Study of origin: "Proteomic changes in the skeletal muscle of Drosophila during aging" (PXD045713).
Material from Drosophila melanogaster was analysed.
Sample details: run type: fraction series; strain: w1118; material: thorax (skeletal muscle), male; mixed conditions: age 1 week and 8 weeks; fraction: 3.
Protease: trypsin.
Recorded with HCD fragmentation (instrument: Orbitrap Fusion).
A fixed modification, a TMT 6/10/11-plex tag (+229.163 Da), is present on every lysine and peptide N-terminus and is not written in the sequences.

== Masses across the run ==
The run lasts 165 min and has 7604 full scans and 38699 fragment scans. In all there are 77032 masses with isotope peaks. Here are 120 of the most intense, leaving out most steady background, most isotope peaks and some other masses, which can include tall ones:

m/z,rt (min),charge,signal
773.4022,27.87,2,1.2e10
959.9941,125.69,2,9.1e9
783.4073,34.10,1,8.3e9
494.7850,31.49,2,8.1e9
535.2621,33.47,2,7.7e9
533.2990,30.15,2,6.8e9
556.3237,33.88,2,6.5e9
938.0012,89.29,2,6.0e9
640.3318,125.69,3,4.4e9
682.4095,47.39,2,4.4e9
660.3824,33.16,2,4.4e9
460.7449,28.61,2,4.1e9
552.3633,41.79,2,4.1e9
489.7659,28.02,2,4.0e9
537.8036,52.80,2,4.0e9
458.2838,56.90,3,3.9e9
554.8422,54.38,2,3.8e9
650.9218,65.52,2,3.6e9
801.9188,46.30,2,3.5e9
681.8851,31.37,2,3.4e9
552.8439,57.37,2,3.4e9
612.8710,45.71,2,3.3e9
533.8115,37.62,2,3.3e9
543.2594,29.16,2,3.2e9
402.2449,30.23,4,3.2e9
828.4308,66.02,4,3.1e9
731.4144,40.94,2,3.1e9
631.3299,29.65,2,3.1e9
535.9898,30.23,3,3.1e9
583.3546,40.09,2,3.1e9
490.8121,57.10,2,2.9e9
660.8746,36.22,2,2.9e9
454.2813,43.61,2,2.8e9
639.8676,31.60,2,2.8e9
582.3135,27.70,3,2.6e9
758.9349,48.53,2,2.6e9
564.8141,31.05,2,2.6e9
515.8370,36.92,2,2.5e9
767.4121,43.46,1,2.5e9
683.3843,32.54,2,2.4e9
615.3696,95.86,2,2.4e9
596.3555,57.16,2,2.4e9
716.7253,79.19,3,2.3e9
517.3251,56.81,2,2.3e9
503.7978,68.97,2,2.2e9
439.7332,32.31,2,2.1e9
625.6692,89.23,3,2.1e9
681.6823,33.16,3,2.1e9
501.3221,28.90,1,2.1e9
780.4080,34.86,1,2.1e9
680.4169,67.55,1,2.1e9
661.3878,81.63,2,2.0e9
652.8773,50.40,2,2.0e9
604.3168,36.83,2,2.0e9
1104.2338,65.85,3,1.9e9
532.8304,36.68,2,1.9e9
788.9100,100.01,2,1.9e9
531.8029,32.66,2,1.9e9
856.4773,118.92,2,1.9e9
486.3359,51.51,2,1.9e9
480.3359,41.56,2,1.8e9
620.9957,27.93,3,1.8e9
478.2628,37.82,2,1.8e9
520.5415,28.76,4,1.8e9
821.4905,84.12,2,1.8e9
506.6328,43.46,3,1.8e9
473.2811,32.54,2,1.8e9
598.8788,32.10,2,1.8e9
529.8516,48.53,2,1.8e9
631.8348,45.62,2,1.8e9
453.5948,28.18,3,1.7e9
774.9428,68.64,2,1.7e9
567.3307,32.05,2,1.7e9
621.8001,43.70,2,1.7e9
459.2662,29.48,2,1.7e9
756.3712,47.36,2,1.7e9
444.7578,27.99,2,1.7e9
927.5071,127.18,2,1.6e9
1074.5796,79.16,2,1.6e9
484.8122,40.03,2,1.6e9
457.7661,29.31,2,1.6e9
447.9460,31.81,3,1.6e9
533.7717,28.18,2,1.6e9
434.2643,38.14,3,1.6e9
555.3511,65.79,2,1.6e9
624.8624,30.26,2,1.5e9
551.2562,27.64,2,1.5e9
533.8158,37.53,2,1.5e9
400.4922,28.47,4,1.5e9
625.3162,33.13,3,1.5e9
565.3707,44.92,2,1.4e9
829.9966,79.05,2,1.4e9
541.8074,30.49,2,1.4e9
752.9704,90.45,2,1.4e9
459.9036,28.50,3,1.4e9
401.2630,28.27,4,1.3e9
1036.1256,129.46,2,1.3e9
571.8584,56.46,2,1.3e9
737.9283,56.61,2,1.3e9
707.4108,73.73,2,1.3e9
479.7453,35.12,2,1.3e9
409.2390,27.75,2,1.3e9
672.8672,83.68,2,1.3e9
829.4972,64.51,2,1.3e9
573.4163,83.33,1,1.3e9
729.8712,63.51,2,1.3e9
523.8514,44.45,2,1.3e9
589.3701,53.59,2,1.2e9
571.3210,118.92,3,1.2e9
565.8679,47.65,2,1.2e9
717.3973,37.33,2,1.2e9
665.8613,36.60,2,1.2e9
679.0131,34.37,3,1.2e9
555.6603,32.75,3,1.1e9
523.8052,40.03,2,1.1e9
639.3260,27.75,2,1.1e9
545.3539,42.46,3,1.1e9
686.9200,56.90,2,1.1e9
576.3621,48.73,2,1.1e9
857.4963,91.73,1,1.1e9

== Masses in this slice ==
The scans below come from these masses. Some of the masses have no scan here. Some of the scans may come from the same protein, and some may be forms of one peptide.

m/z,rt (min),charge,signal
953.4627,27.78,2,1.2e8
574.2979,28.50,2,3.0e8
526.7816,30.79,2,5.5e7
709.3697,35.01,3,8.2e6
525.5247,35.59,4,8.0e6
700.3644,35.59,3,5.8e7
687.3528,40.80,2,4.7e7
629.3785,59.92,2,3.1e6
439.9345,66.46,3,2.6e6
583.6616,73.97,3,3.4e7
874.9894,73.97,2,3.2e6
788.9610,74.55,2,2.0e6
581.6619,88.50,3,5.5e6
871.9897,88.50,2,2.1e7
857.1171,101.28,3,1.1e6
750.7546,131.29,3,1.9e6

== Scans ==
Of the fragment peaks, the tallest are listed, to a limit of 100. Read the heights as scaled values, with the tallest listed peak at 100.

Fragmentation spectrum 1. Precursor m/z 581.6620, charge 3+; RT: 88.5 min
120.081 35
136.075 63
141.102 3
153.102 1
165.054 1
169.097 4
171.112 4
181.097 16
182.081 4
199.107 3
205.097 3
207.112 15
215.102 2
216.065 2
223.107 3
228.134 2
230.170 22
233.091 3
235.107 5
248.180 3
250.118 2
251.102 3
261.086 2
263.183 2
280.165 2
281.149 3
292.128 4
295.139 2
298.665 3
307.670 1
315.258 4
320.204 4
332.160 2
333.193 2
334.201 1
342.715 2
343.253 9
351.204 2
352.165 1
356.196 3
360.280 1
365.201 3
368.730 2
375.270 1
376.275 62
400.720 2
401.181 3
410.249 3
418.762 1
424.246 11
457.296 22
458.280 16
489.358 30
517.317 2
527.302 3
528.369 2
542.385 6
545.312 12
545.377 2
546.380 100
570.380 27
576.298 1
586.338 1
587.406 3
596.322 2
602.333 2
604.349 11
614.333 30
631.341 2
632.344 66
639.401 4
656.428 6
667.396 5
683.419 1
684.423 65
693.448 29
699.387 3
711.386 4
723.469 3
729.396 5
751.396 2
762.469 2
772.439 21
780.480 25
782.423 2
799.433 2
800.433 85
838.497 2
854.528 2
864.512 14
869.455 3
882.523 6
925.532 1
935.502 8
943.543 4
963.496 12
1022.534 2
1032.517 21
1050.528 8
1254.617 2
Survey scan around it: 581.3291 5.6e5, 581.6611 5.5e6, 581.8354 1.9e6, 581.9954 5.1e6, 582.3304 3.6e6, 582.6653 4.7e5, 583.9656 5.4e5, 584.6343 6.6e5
Ions assigned: y3 546.380; b6 800.433; b4 632.344; Y immonium 136.075; y1 376.275; F immonium 120.081; y2 489.358; b4-H2O 614.333; y4 693.448; y5 780.480; tag ion 230.170; a6 772.439; b8-H2O 1032.517; b2 458.280; internal AY-CO 207.112; b3 545.312; b7 963.496; a4 604.349; b1 343.253; a7 935.502; b8 1050.528; b5 729.396; internal AY 235.107; internal PA 169.097; internal GL 171.112; b5-H2O 711.386; y6 943.543; internal SFG 292.128; a1 315.258; internal YS-H2O 233.091; internal YS 251.102; internal FG 205.097; internal YS-CO 223.107; internal PA-CO 141.102; b3-H2O 527.302; a8 1022.534; y5-H2O 762.469; b6-H2O 782.423; a3 517.317; internal PAY 332.160; b10 1254.617; y3-H2O 528.369; y6-H2O 925.532
Top hit: LDSSPAYSFGLK (prob. 0.99)

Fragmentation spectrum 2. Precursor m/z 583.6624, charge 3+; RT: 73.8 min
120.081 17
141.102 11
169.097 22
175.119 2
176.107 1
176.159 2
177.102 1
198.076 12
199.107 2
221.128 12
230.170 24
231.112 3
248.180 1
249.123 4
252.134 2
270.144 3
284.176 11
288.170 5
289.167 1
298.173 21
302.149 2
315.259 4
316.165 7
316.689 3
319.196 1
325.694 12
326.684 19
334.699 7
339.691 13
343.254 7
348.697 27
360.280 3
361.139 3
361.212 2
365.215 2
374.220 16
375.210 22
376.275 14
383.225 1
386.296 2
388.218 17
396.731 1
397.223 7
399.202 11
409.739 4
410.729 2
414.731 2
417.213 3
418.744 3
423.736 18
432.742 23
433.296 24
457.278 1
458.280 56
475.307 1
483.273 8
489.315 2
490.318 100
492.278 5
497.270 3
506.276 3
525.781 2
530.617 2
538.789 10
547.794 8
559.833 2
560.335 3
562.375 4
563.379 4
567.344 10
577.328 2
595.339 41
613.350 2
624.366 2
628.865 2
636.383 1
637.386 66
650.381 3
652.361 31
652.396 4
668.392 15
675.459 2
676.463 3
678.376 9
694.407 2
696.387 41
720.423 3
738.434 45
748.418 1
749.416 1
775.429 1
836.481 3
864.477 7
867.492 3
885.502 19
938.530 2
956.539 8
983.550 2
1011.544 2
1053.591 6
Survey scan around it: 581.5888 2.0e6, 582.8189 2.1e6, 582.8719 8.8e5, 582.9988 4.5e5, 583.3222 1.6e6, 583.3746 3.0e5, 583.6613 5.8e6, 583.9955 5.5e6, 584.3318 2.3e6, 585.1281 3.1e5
Ions assigned: y3 490.318; y4 637.386; b2 458.280; y5 738.434; b4 696.387; b3 595.339; b4++ 348.697; tag ion 230.170; y2 433.296; b6++ 432.742; internal PA 169.097; b3++ 298.173; y6 885.502; b6-H2O++ 423.736; F immonium 120.081; b5-H2O++ 388.218; a4 668.392; y1 376.275; b4-H2O++ 339.691; internal FT-CO 221.128; internal PA-CO 141.102; a3 567.344; b4-H2O 678.376; b8-H2O++ 547.794; y7 956.539; internal PAF 316.165; b6 864.477; b1 343.254; b5++ 397.223; y8 1053.591; internal FT 249.123; a1 315.259; internal TPA 270.144; b7-H2O++ 497.270; y6-H2O 867.492; internal TPAF 417.213; internal FT-H2O 231.112; a6 836.481; y5-H2O 720.423; b7++ 506.276; internal TPA-H2O 252.134; internal TP 199.107; b7 1011.544; a7 983.550; y7-H2O 938.530; b3-H2O 577.328; b5-H2O 775.429; y4++ 319.196; b3-H2O++ 289.167
Top hit: LDHTPAFTFGGK (prob. 0.99)

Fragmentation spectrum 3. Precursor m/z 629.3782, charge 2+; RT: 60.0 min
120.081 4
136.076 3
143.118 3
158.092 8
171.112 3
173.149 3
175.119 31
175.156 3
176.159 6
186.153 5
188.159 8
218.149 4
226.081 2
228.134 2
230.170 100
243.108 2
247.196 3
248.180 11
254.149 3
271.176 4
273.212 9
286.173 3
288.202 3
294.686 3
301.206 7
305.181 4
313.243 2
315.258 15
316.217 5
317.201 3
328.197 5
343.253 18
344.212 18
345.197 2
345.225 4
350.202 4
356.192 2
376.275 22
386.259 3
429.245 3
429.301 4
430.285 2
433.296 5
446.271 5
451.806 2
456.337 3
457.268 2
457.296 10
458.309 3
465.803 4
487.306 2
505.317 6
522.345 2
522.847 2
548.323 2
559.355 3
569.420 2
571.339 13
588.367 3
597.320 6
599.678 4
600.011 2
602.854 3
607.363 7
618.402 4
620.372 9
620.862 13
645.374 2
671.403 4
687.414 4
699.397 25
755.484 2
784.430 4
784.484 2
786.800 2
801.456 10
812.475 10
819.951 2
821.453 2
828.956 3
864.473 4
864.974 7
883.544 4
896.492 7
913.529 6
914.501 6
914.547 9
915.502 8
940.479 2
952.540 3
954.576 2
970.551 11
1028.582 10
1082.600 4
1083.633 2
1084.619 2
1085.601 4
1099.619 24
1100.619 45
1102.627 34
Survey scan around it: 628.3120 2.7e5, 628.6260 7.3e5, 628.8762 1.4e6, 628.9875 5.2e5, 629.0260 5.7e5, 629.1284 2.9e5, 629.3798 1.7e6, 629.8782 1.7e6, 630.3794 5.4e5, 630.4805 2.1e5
Ions assigned: tag ion 230.170; y1 175.119; b4 699.397; b1 344.212; precursor-NH3++ 620.862; b3 571.339; b7 970.551; b5 812.475; b2 457.296; y7 801.456; precursor-H2O++ 620.372; y8 914.547; y1-NH3 158.092; b6 913.529; y3-NH3 328.197; y4 446.271; a1 316.217; a2 429.301; a4 671.403; y7-NH3 784.430; y2-NH3 271.176; y6 687.414; y3 345.225; y5 559.355; y4-NH3 429.245; b7-H2O 952.540; y2 288.202; b8 1083.633; internal LNQ 356.192; a5 784.484
Top hit: NLNQLTGLR (prob. 0.99)

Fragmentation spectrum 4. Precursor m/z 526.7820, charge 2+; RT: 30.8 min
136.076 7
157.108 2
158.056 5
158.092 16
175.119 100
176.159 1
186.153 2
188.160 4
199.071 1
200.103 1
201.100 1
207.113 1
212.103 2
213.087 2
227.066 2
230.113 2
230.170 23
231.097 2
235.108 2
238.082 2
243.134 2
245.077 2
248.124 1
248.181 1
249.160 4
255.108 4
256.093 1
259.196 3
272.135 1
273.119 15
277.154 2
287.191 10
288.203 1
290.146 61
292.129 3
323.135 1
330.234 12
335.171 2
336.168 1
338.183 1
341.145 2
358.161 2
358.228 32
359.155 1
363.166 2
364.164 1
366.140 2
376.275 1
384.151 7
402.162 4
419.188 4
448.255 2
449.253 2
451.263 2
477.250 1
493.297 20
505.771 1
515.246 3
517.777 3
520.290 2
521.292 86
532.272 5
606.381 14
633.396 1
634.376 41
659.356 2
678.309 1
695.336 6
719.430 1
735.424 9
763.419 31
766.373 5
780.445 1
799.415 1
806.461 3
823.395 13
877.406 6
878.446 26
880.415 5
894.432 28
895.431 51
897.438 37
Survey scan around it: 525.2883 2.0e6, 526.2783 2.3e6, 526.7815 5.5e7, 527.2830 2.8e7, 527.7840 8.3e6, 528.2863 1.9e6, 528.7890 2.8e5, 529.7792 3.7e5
Ions assigned: y1 175.119; b3 521.292; y2 290.146; b4 634.376; b2 358.228; b5 763.419; b6 878.446; tag ion 230.170; a3 493.297; y1-NH3 158.092; y2-NH3 273.119; a4 606.381; a2 330.234; b1 287.191; a5 735.424; Y immonium 136.076; y5 695.336; y6 766.373; y4 532.272; y3 419.188; y3-NH3 402.162; internal YI-CO 249.160; a1 259.196; precursor-H2O++ 517.777; y4-NH3 515.246; internal ED-H2O 227.066; y1-H2O 157.108; internal IE 243.134; internal AY 235.108; internal YI 277.154; internal IED 358.161; internal ED 245.077; y2-H2O 272.135; internal AY-CO 207.113; y5-NH3 678.309
Top hit: GAYIEDR (prob. 0.99)

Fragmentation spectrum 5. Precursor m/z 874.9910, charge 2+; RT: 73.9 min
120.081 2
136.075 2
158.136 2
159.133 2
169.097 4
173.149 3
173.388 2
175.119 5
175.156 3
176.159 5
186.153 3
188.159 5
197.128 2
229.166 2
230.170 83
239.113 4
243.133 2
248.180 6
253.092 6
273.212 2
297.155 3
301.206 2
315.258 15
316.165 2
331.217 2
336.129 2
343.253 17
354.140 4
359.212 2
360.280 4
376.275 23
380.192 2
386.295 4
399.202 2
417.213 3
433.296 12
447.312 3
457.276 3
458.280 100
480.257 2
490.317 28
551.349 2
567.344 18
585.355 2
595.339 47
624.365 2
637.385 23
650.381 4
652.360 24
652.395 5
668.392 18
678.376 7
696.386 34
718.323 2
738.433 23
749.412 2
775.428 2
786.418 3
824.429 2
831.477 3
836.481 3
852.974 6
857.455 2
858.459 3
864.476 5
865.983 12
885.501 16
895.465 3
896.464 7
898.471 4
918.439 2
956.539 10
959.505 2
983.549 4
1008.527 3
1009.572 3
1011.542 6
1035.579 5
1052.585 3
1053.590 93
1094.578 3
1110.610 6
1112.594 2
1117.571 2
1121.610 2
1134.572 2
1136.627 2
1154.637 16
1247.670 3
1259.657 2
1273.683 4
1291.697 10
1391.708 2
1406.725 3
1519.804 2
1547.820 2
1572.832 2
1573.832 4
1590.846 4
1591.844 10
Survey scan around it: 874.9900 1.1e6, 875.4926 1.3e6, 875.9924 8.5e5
Same neutral mass as scan 2, at another charge and at about the same time. Recurring here: that scan's y1, y2, y3, y4, y5, y6, y7 and y8.
Ions assigned: b2 458.280; y8 1053.590; tag ion 230.170; b3 595.339; b4 696.386; y3 490.317; y4 637.385; y1 376.275; y5 738.433; a4 668.392; a3 567.344; b1 343.253; y6 885.501; y9 1154.637; a1 315.258; y2 433.296; precursor-H2O++ 865.983; y10 1291.697; y7 956.539; b4-H2O 678.376; internal DH 253.092; b7 1011.542; b6 864.476; y8-H2O 1035.579; internal HT 239.113; a7 983.549; internal PA 169.097; internal DHT 354.140; y10-H2O 1273.683; a6 836.481; internal TPAF 417.213; b8-H2O 1094.578; y11 1406.725; internal PAF 316.165; F immonium 120.081; b8 1112.594; b9 1259.657; internal DHT-H2O 336.129; y9-H2O 1136.627; b5-H2O 775.428
Top hit: LDHTPAFTFGGK (prob. 0.99)

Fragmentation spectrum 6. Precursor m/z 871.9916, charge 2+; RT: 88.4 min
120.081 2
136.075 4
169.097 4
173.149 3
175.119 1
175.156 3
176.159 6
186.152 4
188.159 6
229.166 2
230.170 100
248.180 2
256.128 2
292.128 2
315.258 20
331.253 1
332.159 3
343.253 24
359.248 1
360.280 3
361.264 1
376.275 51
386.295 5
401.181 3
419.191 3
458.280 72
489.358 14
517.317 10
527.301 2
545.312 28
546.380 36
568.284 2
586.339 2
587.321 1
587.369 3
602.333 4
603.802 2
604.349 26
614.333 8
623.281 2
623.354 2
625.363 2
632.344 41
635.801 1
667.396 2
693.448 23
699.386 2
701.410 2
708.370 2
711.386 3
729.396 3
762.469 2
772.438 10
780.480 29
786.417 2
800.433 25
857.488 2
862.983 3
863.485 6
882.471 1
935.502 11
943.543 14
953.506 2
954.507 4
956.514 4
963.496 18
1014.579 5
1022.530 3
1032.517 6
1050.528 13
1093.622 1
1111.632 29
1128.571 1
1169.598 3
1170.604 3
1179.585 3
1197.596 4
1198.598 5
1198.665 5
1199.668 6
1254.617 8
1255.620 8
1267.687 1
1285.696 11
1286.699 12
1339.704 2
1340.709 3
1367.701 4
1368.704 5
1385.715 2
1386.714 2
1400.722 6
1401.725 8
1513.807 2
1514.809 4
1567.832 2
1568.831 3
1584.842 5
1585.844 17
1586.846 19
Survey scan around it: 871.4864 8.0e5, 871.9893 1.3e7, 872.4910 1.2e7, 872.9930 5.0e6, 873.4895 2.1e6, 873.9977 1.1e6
The same neutral mass as scan 1, in a different charge state and at about the same time. Shared peaks include scan 1's b8, b10, y1, y2, y3, y4, y5 and y6.
Ions assigned: tag ion 230.170; b2 458.280; y1 376.275; b4 632.344; y3 546.380; y5 780.480; y8 1111.632; b3 545.312; a4 604.349; b6 800.433; b1 343.253; y4 693.448; a1 315.258; b7 963.496; y2 489.358; y6 943.543; b8 1050.528; y10 isotope 1286.699; y10 1285.696; a7 935.502; a3 517.317; a6 772.438; y11 isotope 1401.725; b10 isotope 1255.620; b4-H2O 614.333; b10 1254.617; y9 isotope 1199.668; b8-H2O 1032.517; precursor-H2O++ isotope 863.485; y11 1400.722; y7 1014.579; b11 isotope 1368.704; y9 1198.665; b9 isotope 1198.598; b11 1367.701; b9 1197.596; internal PA 169.097; Y immonium 136.075; internal PAY 332.159; a9 isotope 1170.604; precursor-H2O++ 862.983; b9-H2O 1179.585; internal SPAY 419.191; b5-H2O 711.386; b5 729.396; a11 isotope 1340.709; a8 1022.530; a9 1169.598; F immonium 120.081; b3-H2O 527.301; a11 1339.704; y5-H2O 762.469; internal SFG 292.128; internal PAYSFG 623.281; internal SPA 256.128; y8-H2O 1093.622; y1-NH3 359.248; y10-H2O 1267.687
Top hit: LDSSPAYSFGLK (prob. 0.99)

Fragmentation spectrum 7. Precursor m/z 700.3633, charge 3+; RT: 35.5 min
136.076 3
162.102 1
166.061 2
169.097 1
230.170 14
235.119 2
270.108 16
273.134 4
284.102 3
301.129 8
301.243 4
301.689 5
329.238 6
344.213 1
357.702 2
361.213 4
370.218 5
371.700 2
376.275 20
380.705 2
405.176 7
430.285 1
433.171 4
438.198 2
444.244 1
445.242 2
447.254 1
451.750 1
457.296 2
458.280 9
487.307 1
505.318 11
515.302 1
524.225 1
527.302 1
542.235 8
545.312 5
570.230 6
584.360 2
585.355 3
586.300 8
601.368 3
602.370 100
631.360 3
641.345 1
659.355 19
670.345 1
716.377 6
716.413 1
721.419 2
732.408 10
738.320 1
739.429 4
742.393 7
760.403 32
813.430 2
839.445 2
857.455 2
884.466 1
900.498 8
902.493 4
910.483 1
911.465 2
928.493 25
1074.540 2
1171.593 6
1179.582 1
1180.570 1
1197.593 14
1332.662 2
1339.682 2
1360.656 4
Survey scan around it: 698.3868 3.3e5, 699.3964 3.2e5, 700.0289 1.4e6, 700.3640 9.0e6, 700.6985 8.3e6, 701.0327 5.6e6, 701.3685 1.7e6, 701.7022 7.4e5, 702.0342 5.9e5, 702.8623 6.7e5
Ions assigned: y3 602.370; b5 760.403; b7 928.493; y1 376.275; b4 659.355; internal PGD 270.108; b10 1197.593; tag ion 230.170; y2 505.318; a5 732.408; b2 458.280; a7 900.498; internal YH 301.129; y8++ 586.300; b5-H2O 742.393; internal PGDYH 570.230; b1 329.238; y8 1171.593; y4++ 370.218; y3++ 301.689; b3 545.312; y4 739.429; b11 1360.656; internal YH-CO 273.134; y4-H2O++ 361.213; internal PGDY 433.171; y5 902.493; a1 301.243; Y immonium 136.076; a4 631.360; internal PAPGD 438.198; y4-H2O 721.419; b6 857.455; y3-H2O 584.360; b6-H2O 839.445; y7 1074.540; a11 1332.662; internal HP 235.119; y10 1339.682; b7-NH3 911.465; a2 430.285; b4-H2O 641.345; y10++ 670.345; b7-H2O 910.483; b10-NH3 1180.570; internal PA 169.097; b3-H2O 527.302; y5++ 451.750; y2-H2O 487.307; b10-H2O 1179.582
Top hit: VESNTPAPGDYHPEK (prob. 0.99)

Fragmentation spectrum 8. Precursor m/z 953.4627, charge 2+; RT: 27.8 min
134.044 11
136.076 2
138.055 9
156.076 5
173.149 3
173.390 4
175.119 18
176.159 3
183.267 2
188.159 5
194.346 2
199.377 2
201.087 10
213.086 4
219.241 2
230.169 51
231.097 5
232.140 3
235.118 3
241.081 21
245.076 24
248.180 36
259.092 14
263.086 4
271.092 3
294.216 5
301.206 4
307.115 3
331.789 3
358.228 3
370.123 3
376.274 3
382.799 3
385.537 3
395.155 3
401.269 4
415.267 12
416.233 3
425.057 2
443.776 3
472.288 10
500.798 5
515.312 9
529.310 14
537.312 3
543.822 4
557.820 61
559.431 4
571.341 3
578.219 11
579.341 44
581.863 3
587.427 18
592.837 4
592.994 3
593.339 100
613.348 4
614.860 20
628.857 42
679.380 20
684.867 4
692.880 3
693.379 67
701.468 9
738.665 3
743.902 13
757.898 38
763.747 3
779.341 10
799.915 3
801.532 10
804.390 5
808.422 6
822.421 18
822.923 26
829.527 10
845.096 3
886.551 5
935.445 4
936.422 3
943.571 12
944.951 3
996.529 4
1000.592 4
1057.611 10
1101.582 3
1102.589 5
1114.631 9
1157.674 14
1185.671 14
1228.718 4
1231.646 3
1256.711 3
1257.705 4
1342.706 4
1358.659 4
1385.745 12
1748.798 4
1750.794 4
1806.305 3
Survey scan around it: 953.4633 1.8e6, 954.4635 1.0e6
Ions assigned: b9++ 593.339; b11++ 693.379; b8++ 557.820; tag ion 230.169; b10++ 628.857; b12++ 757.898; b13++ isotope 822.923; y2-H2O 245.076; internal EE-H2O 241.081; b1 587.427; b13++ 822.421; b9 1185.671; a9 1157.674; b7++ 529.310; internal EE 259.092; b11 1385.745; b5 943.571; y1 134.044; a3 801.532; internal AE 201.087; b7 1057.611; b3 829.527; b2 701.468; b8 1114.631; internal EE-CO 231.097; b4 886.551; a10 1228.718; b6 1000.592; a1 559.431; b11-NH3++ 684.867; y2 263.086; b10 isotope 1257.705; b10 1256.711; precursor-NH3++ 944.951
Top hit: KNQGGGGGAAEEEED (prob. 0.99)

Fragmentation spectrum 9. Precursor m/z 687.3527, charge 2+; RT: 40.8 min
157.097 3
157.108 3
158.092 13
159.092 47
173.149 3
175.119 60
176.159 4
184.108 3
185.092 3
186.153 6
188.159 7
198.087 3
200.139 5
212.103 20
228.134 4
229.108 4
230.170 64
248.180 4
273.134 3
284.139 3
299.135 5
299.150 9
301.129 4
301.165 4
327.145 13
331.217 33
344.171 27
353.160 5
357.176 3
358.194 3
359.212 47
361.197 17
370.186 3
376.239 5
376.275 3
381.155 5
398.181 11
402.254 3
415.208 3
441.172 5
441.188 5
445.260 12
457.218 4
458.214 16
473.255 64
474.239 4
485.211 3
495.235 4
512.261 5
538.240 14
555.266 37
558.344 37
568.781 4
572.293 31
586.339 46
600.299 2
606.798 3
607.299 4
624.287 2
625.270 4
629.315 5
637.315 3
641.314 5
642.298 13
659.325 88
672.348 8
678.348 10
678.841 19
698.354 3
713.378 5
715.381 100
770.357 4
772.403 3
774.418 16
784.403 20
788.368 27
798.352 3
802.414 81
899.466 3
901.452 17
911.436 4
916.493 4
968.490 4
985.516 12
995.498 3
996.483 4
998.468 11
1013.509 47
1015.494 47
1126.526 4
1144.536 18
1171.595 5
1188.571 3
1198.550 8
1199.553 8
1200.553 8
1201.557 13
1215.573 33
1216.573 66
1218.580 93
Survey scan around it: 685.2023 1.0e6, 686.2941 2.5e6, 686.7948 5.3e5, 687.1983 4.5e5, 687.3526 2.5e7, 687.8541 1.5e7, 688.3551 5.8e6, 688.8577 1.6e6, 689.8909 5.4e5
Ions assigned: b4 715.381; y5 659.325; b5 802.414; tag ion 230.170; b2 473.255; y1 175.119; b7 1013.509; y8 1015.494; b1 359.212; W immonium 159.092; b3 586.339; y4-NH3 555.266; a3 558.344; a1 331.217; y4 572.293; y6 788.368; y2-NH3 344.171; internal PN 212.103; b5-H2O 784.403; precursor-NH3++ 678.841; y7 901.452; y2 361.197; a5 774.418; y3-NH3 458.214; y5-NH3 642.298; y1-NH3 158.092; a7 985.516; a2 445.260; internal PNW 398.181; y8-NH3 998.468; precursor-H2O++ 678.348; internal NI-CO 200.139; internal SPN 299.135; y5-H2O 641.314; internal NW 301.129; y6-H2O 770.357; internal NI 228.134; b7-NH3 996.483; internal PN-CO 184.108; internal SP 185.092; internal SPNW 485.211; b7-H2O 995.498; b4-NH3 698.354; internal NW-CO 273.134; internal NIE 357.176; b6 899.466; y1-H2O 157.108; internal SP-CO 157.097
Top hit: ENIESPNWR (prob. 0.99)

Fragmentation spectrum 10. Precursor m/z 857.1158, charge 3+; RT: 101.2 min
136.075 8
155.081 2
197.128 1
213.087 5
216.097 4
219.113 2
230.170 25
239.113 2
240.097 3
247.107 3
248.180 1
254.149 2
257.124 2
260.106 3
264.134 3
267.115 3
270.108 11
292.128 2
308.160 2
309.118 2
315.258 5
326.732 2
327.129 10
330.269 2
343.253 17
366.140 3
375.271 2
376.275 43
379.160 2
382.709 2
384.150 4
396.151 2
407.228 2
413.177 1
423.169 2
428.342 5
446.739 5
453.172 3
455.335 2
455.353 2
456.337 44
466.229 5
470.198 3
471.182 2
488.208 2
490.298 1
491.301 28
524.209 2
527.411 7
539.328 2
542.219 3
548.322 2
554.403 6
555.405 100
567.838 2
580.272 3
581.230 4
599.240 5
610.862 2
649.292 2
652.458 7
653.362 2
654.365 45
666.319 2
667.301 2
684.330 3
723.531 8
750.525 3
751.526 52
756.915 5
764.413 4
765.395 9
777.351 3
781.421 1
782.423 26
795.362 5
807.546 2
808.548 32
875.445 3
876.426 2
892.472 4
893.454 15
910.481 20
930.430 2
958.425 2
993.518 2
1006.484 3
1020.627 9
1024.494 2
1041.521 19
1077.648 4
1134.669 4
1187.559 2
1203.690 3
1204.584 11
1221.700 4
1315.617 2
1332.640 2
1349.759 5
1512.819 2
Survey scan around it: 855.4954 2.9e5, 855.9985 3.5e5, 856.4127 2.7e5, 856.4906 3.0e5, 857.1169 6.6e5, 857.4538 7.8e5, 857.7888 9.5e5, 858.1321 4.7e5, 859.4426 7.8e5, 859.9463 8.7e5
Ions assigned: b3 555.405; b5 751.526; y3 654.365; b2 456.337; y1 376.275; b6 808.548; y2 491.301; y4 782.423; tag ion 230.170; y5 910.481; b1 343.253; y5-NH3 893.454; internal GPD 270.108; internal GPDG 327.129; y4-NH3 765.395; b8 1020.627; Y immonium 136.075; a5 723.531; b4 652.458; a3 527.411; a2 428.342; internal PD 213.087; b12 1349.759; a1 315.258; y5-H2O++ 446.739; internal PVGPD 466.229; y5-H2O 892.472; b10 1134.669; b11 1221.700; internal SQ 216.097; b9 1077.648; y4-H2O 764.413; b11-H2O 1203.690; internal PDGGSQ 542.219; internal QY-CO 264.134; y4-H2O++ 382.709; internal QQ 257.124; internal PVG 254.149; internal SQY 379.160; internal QY 292.128; b13 1512.819; y6-CH4SO 993.518; internal GP 155.081; internal VP 197.128
Top hit: LIVPVGPDGGSQYM[+15.9949]QQYDK (prob. 0.99)

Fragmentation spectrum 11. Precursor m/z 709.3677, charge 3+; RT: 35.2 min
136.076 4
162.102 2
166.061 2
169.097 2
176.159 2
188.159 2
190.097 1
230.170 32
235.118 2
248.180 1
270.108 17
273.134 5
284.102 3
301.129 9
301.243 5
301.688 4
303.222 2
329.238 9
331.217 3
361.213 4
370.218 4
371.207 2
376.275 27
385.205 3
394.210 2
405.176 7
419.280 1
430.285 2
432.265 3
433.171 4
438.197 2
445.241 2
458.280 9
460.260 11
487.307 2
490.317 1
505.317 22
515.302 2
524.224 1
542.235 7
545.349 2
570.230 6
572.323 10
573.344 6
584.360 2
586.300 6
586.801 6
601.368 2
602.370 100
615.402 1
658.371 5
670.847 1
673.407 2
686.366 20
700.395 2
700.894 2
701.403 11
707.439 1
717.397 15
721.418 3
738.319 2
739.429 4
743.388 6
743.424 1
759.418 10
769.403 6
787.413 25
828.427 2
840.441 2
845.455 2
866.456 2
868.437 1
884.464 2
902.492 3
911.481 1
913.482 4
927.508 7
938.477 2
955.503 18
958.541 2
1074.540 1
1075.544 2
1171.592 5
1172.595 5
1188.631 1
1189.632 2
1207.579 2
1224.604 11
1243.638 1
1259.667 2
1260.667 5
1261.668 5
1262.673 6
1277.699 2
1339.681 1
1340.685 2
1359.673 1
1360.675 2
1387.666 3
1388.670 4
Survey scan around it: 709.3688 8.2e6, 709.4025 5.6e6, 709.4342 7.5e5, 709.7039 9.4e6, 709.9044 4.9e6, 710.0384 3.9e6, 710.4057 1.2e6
Ions assigned: y3 602.370; tag ion 230.170; y1 376.275; b5 787.413; y2 505.317; b4 686.366; b7 955.503; internal PGD 270.108; b10 1224.604; b3 572.323; a5 759.418; internal YH 301.129; b2 458.280; b1 329.238; a7 927.508; internal PGDYH 570.230; y8++ isotope 586.801; y8++ 586.300; b5-H2O 769.403; y8 isotope 1172.595; a1 301.243; a4 658.371; y8 1171.592; internal YH-CO 273.134; y3++ 301.688; y4++ 370.218; b11 isotope 1388.670; y4 739.429; Y immonium 136.076; internal PGDY 433.171; y4-H2O++ 361.213; y5 902.492; b11 1387.666; y4-H2O 721.418; internal HP 235.118; b7-NH3 938.477; internal PAPGD 438.197; y2-H2O 487.307; b10-NH3 1207.579; y3-H2O 584.360; y10 isotope 1340.685; a11 isotope 1360.675; internal PA 169.097; b6 884.464; a2 430.285; y7 isotope 1075.544; b6-H2O 866.456; y10 1339.681; a11 1359.673; y7 1074.540
Top hit: VENNTPAPGDYHPEK (prob. 0.99)

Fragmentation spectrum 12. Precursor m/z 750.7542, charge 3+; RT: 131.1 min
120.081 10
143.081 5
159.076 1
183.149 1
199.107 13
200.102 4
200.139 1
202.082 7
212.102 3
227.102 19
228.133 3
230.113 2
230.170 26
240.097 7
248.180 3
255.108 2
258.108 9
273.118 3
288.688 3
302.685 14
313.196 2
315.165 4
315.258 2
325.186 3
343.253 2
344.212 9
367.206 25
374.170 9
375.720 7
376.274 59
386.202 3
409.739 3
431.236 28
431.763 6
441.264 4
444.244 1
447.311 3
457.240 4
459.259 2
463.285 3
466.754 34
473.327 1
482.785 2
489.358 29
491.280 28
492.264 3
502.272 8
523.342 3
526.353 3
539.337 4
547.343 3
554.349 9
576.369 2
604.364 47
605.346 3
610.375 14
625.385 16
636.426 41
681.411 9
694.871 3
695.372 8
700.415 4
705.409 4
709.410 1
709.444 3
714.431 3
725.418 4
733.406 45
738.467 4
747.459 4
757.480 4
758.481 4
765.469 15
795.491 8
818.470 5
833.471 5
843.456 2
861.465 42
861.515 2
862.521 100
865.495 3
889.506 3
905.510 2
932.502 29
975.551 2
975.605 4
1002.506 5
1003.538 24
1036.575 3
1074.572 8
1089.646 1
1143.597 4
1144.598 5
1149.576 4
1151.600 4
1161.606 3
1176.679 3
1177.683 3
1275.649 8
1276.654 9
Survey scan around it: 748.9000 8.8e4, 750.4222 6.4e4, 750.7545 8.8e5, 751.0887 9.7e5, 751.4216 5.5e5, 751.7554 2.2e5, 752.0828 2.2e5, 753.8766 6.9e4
Ions assigned: y5 862.521; y1 376.274; b3 604.364; b4 733.406; b5 861.465; y3 636.426; y2 489.358; b6 932.502; b2 491.280; tag ion 230.170; b7 1003.538; internal PE 227.102; y4 765.469; internal PE-CO 199.107; F immonium 120.081; b1 344.212; internal PEF 374.170; b10 isotope 1276.654; internal EQ 258.108; b8 1074.572; b10 1275.649; internal EQ-H2O 240.097; internal SN 202.082; y5++ 431.763; b9-H2O isotope 1144.598; a5 833.471; internal AA 143.081; a4 705.409; b9-H2O 1143.597; y6 975.605; internal QA 200.102; y4-H2O 747.459; internal SNL 315.165; b9 1161.606; internal AAS-H2O 212.102; a2 463.285; internal NL 228.133; internal ASNL 386.202; internal NLP 325.186; y8 isotope 1177.683; y8 1176.679; internal ASN 273.118; b5-H2O 843.456; a3 576.369; internal ASN-H2O 255.108; internal AAS 230.113; y7 1089.646; internal AS 159.076; internal NL-CO 200.139
Top hit: NFLEQAAASNLPEFLK (prob. 0.99)

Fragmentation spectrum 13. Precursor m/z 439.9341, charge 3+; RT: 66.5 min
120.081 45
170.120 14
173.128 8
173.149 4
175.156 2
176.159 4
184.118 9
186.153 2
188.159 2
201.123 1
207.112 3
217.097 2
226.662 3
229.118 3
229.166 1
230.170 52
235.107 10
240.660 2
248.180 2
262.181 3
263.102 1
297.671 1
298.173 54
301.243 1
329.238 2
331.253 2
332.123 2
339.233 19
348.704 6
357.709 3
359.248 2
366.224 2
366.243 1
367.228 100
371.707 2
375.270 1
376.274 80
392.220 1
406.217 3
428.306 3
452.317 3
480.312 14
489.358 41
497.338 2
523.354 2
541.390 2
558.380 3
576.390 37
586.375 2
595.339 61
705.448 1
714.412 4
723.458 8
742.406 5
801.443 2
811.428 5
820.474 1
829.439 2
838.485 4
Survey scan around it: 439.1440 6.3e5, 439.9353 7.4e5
Ions assigned: b1 367.228; y1 376.274; b3 595.339; b3++ 298.173; tag ion 230.170; F immonium 120.081; y2 489.358; y3 576.390; a1 339.233; b2 480.312; internal FS 235.107; b1++ 184.118; y4 723.458; internal SL-CO 173.128; b5-H2O 811.428; b4 742.406; y5 838.485; a4 714.412; a2 452.317; internal ID 229.118; b5-H2O++ 406.217; y3-H2O 558.380; internal FS-CO 207.112; b5 829.439; b2++ 240.660; y1-NH3 359.248; a5 801.443; internal FS-H2O 217.097; b4++ 371.707; internal SL 201.123; y4-H2O 705.448; y5-H2O 820.474; internal DF 263.102
Top hit: HIDFSLK (prob. 0.99)

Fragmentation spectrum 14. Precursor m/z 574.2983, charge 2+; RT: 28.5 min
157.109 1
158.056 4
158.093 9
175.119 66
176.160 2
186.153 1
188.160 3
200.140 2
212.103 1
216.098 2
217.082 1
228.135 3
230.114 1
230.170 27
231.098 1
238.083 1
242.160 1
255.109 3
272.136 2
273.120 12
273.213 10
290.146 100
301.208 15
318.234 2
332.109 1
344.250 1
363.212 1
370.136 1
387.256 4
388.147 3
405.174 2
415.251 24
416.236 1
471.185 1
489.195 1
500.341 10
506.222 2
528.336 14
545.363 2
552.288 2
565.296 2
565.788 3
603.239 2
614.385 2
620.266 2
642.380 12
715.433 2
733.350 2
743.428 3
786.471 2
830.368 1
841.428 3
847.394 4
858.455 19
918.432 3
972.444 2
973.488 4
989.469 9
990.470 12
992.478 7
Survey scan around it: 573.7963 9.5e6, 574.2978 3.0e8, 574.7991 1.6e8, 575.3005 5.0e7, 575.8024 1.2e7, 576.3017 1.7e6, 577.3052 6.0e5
Ions assigned: y2 290.146; y1 175.119; tag ion 230.170; b2 415.251; b6 858.455; b1 301.208; b3 528.336; b4 642.380; y2-NH3 273.120; a3 500.341; a1 273.213; y1-NH3 158.093; b7 973.488; a2 387.256; y7 847.394; precursor-NH3++ 565.788; y3-NH3 388.147; b5 743.428; b6-NH3 841.428; internal NL 228.135; y5-NH3 603.239; y5 620.266; y3 405.174; y6 733.350; a4 614.385; precursor-H2O++ 565.296; internal NL-CO 200.140; y4 506.222; y2-H2O 272.136; a5 715.433; internal NT 216.098; y4-NH3 489.195; y1-H2O 157.109; y7-NH3 830.368; internal TD 217.082; internal TDD 332.109
Top hit: ANLNTDDR (prob. 0.99)

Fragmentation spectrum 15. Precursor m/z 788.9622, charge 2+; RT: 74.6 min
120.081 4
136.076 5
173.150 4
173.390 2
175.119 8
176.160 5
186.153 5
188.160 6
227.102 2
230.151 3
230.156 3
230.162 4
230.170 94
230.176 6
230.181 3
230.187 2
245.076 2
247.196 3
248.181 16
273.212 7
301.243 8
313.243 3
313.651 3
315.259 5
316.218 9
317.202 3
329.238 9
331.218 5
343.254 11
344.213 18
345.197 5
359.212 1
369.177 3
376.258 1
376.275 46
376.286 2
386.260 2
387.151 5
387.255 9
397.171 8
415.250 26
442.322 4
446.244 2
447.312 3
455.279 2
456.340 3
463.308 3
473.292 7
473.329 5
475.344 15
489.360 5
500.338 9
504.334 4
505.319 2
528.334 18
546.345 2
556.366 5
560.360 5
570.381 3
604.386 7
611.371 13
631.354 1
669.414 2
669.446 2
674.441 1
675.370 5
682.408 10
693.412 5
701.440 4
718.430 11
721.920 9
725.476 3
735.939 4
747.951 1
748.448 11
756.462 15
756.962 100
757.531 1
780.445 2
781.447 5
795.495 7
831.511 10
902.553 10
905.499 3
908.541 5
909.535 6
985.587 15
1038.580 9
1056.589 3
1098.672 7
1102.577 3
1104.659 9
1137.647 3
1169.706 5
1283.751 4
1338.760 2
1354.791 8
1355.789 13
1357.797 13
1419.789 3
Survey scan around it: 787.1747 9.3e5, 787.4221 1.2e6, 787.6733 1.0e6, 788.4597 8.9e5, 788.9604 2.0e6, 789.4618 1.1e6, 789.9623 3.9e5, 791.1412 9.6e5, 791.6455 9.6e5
Ions assigned: precursor-CH4SO++ 756.962; tag ion 230.170; y1 376.275; b2 415.250; b1 344.213; b3 528.334; y7-CH4SO 985.587; y2 475.344; b4-CH4SO 611.371; y4 718.430; b5-CH4SO 682.408; y5 831.511; y6 902.553; a1 316.218; a3 500.338; a2 387.255; b8-CH4SO 1038.580; b6-CH4SO 795.495; y3 604.386; y8-CH4SO 1098.672; b7-CH4SO 909.535; b4 675.370; y9-CH4SO 1169.706; b9-CH4SO 1137.647; b8 1102.577; precursor-NH3++ 780.445
Top hit: NALM[+15.9949]ALNEVK (prob. 0.99)

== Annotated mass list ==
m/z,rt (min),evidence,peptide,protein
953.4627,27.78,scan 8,KNQGGGGGAAEEEED,RpS9
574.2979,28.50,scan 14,ANLNTDDR,Pcmt
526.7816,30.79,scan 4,GAYIEDR,"Uncharacterized protein, isoform I (M9PB71)"
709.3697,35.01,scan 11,VENNTPAPGDYHPEK,"Uncharacterized protein, isoform I (M9PB71)"
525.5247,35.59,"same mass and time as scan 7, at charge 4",VESNTPAPGDYHPEK,"Uncharacterized protein, isoform I (M9PB71)"
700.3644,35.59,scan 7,VESNTPAPGDYHPEK,"Uncharacterized protein, isoform I (M9PB71)"
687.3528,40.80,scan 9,ENIESPNWR,Fs(2)Ket
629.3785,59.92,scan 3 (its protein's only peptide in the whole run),NLNQLTGLR,18w (rests on one peptide)
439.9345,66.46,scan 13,HIDFSLK,RpS9
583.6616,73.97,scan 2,LDHTPAFTFGGK,"Uncharacterized protein, isoform I (M9PB71)"
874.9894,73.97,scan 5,LDHTPAFTFGGK,"Uncharacterized protein, isoform I (M9PB71)"
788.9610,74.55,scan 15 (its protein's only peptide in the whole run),NALM[+15.9949]ALNEVK,DIP1-RB (rests on one peptide)
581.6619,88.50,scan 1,LDSSPAYSFGLK,"Uncharacterized protein, isoform I (M9PB71)"
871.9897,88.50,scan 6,LDSSPAYSFGLK,"Uncharacterized protein, isoform I (M9PB71)"
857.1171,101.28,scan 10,LIVPVGPDGGSQYM[+15.9949]QQYDK,Pcmt
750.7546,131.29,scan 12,NFLEQAAASNLPEFLK,Fs(2)Ket

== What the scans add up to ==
- Scans 1, 2, 4, 5, 6, 7 and 11: 5 peptides of Uncharacterized protein, isoform I (Dmel\CG8086, M9PB71). These scans cover residues 559-573, 922-936, 1104-1115, 1401-1412 and 1424-1430 of its 1603 residues.
- Scans 8 and 13: 2 peptides of Small ribosomal subunit protein uS4 (RpS9, P55935). These scans cover residues 157-163 and 181-195 of its 195 residues.
- Scans 9 and 12: 2 peptides of Importin subunit beta (Fs(2)Ket, O18388). These scans cover residues 29-44 and 379-387 of its 884 residues.
- Scans 10 and 14: 2 peptides of Protein-L-isoaspartate(D-aspartate) O-methyltransferase (Pcmt, Q27869). These scans cover residues 126-133 and 184-202 of its 226 residues.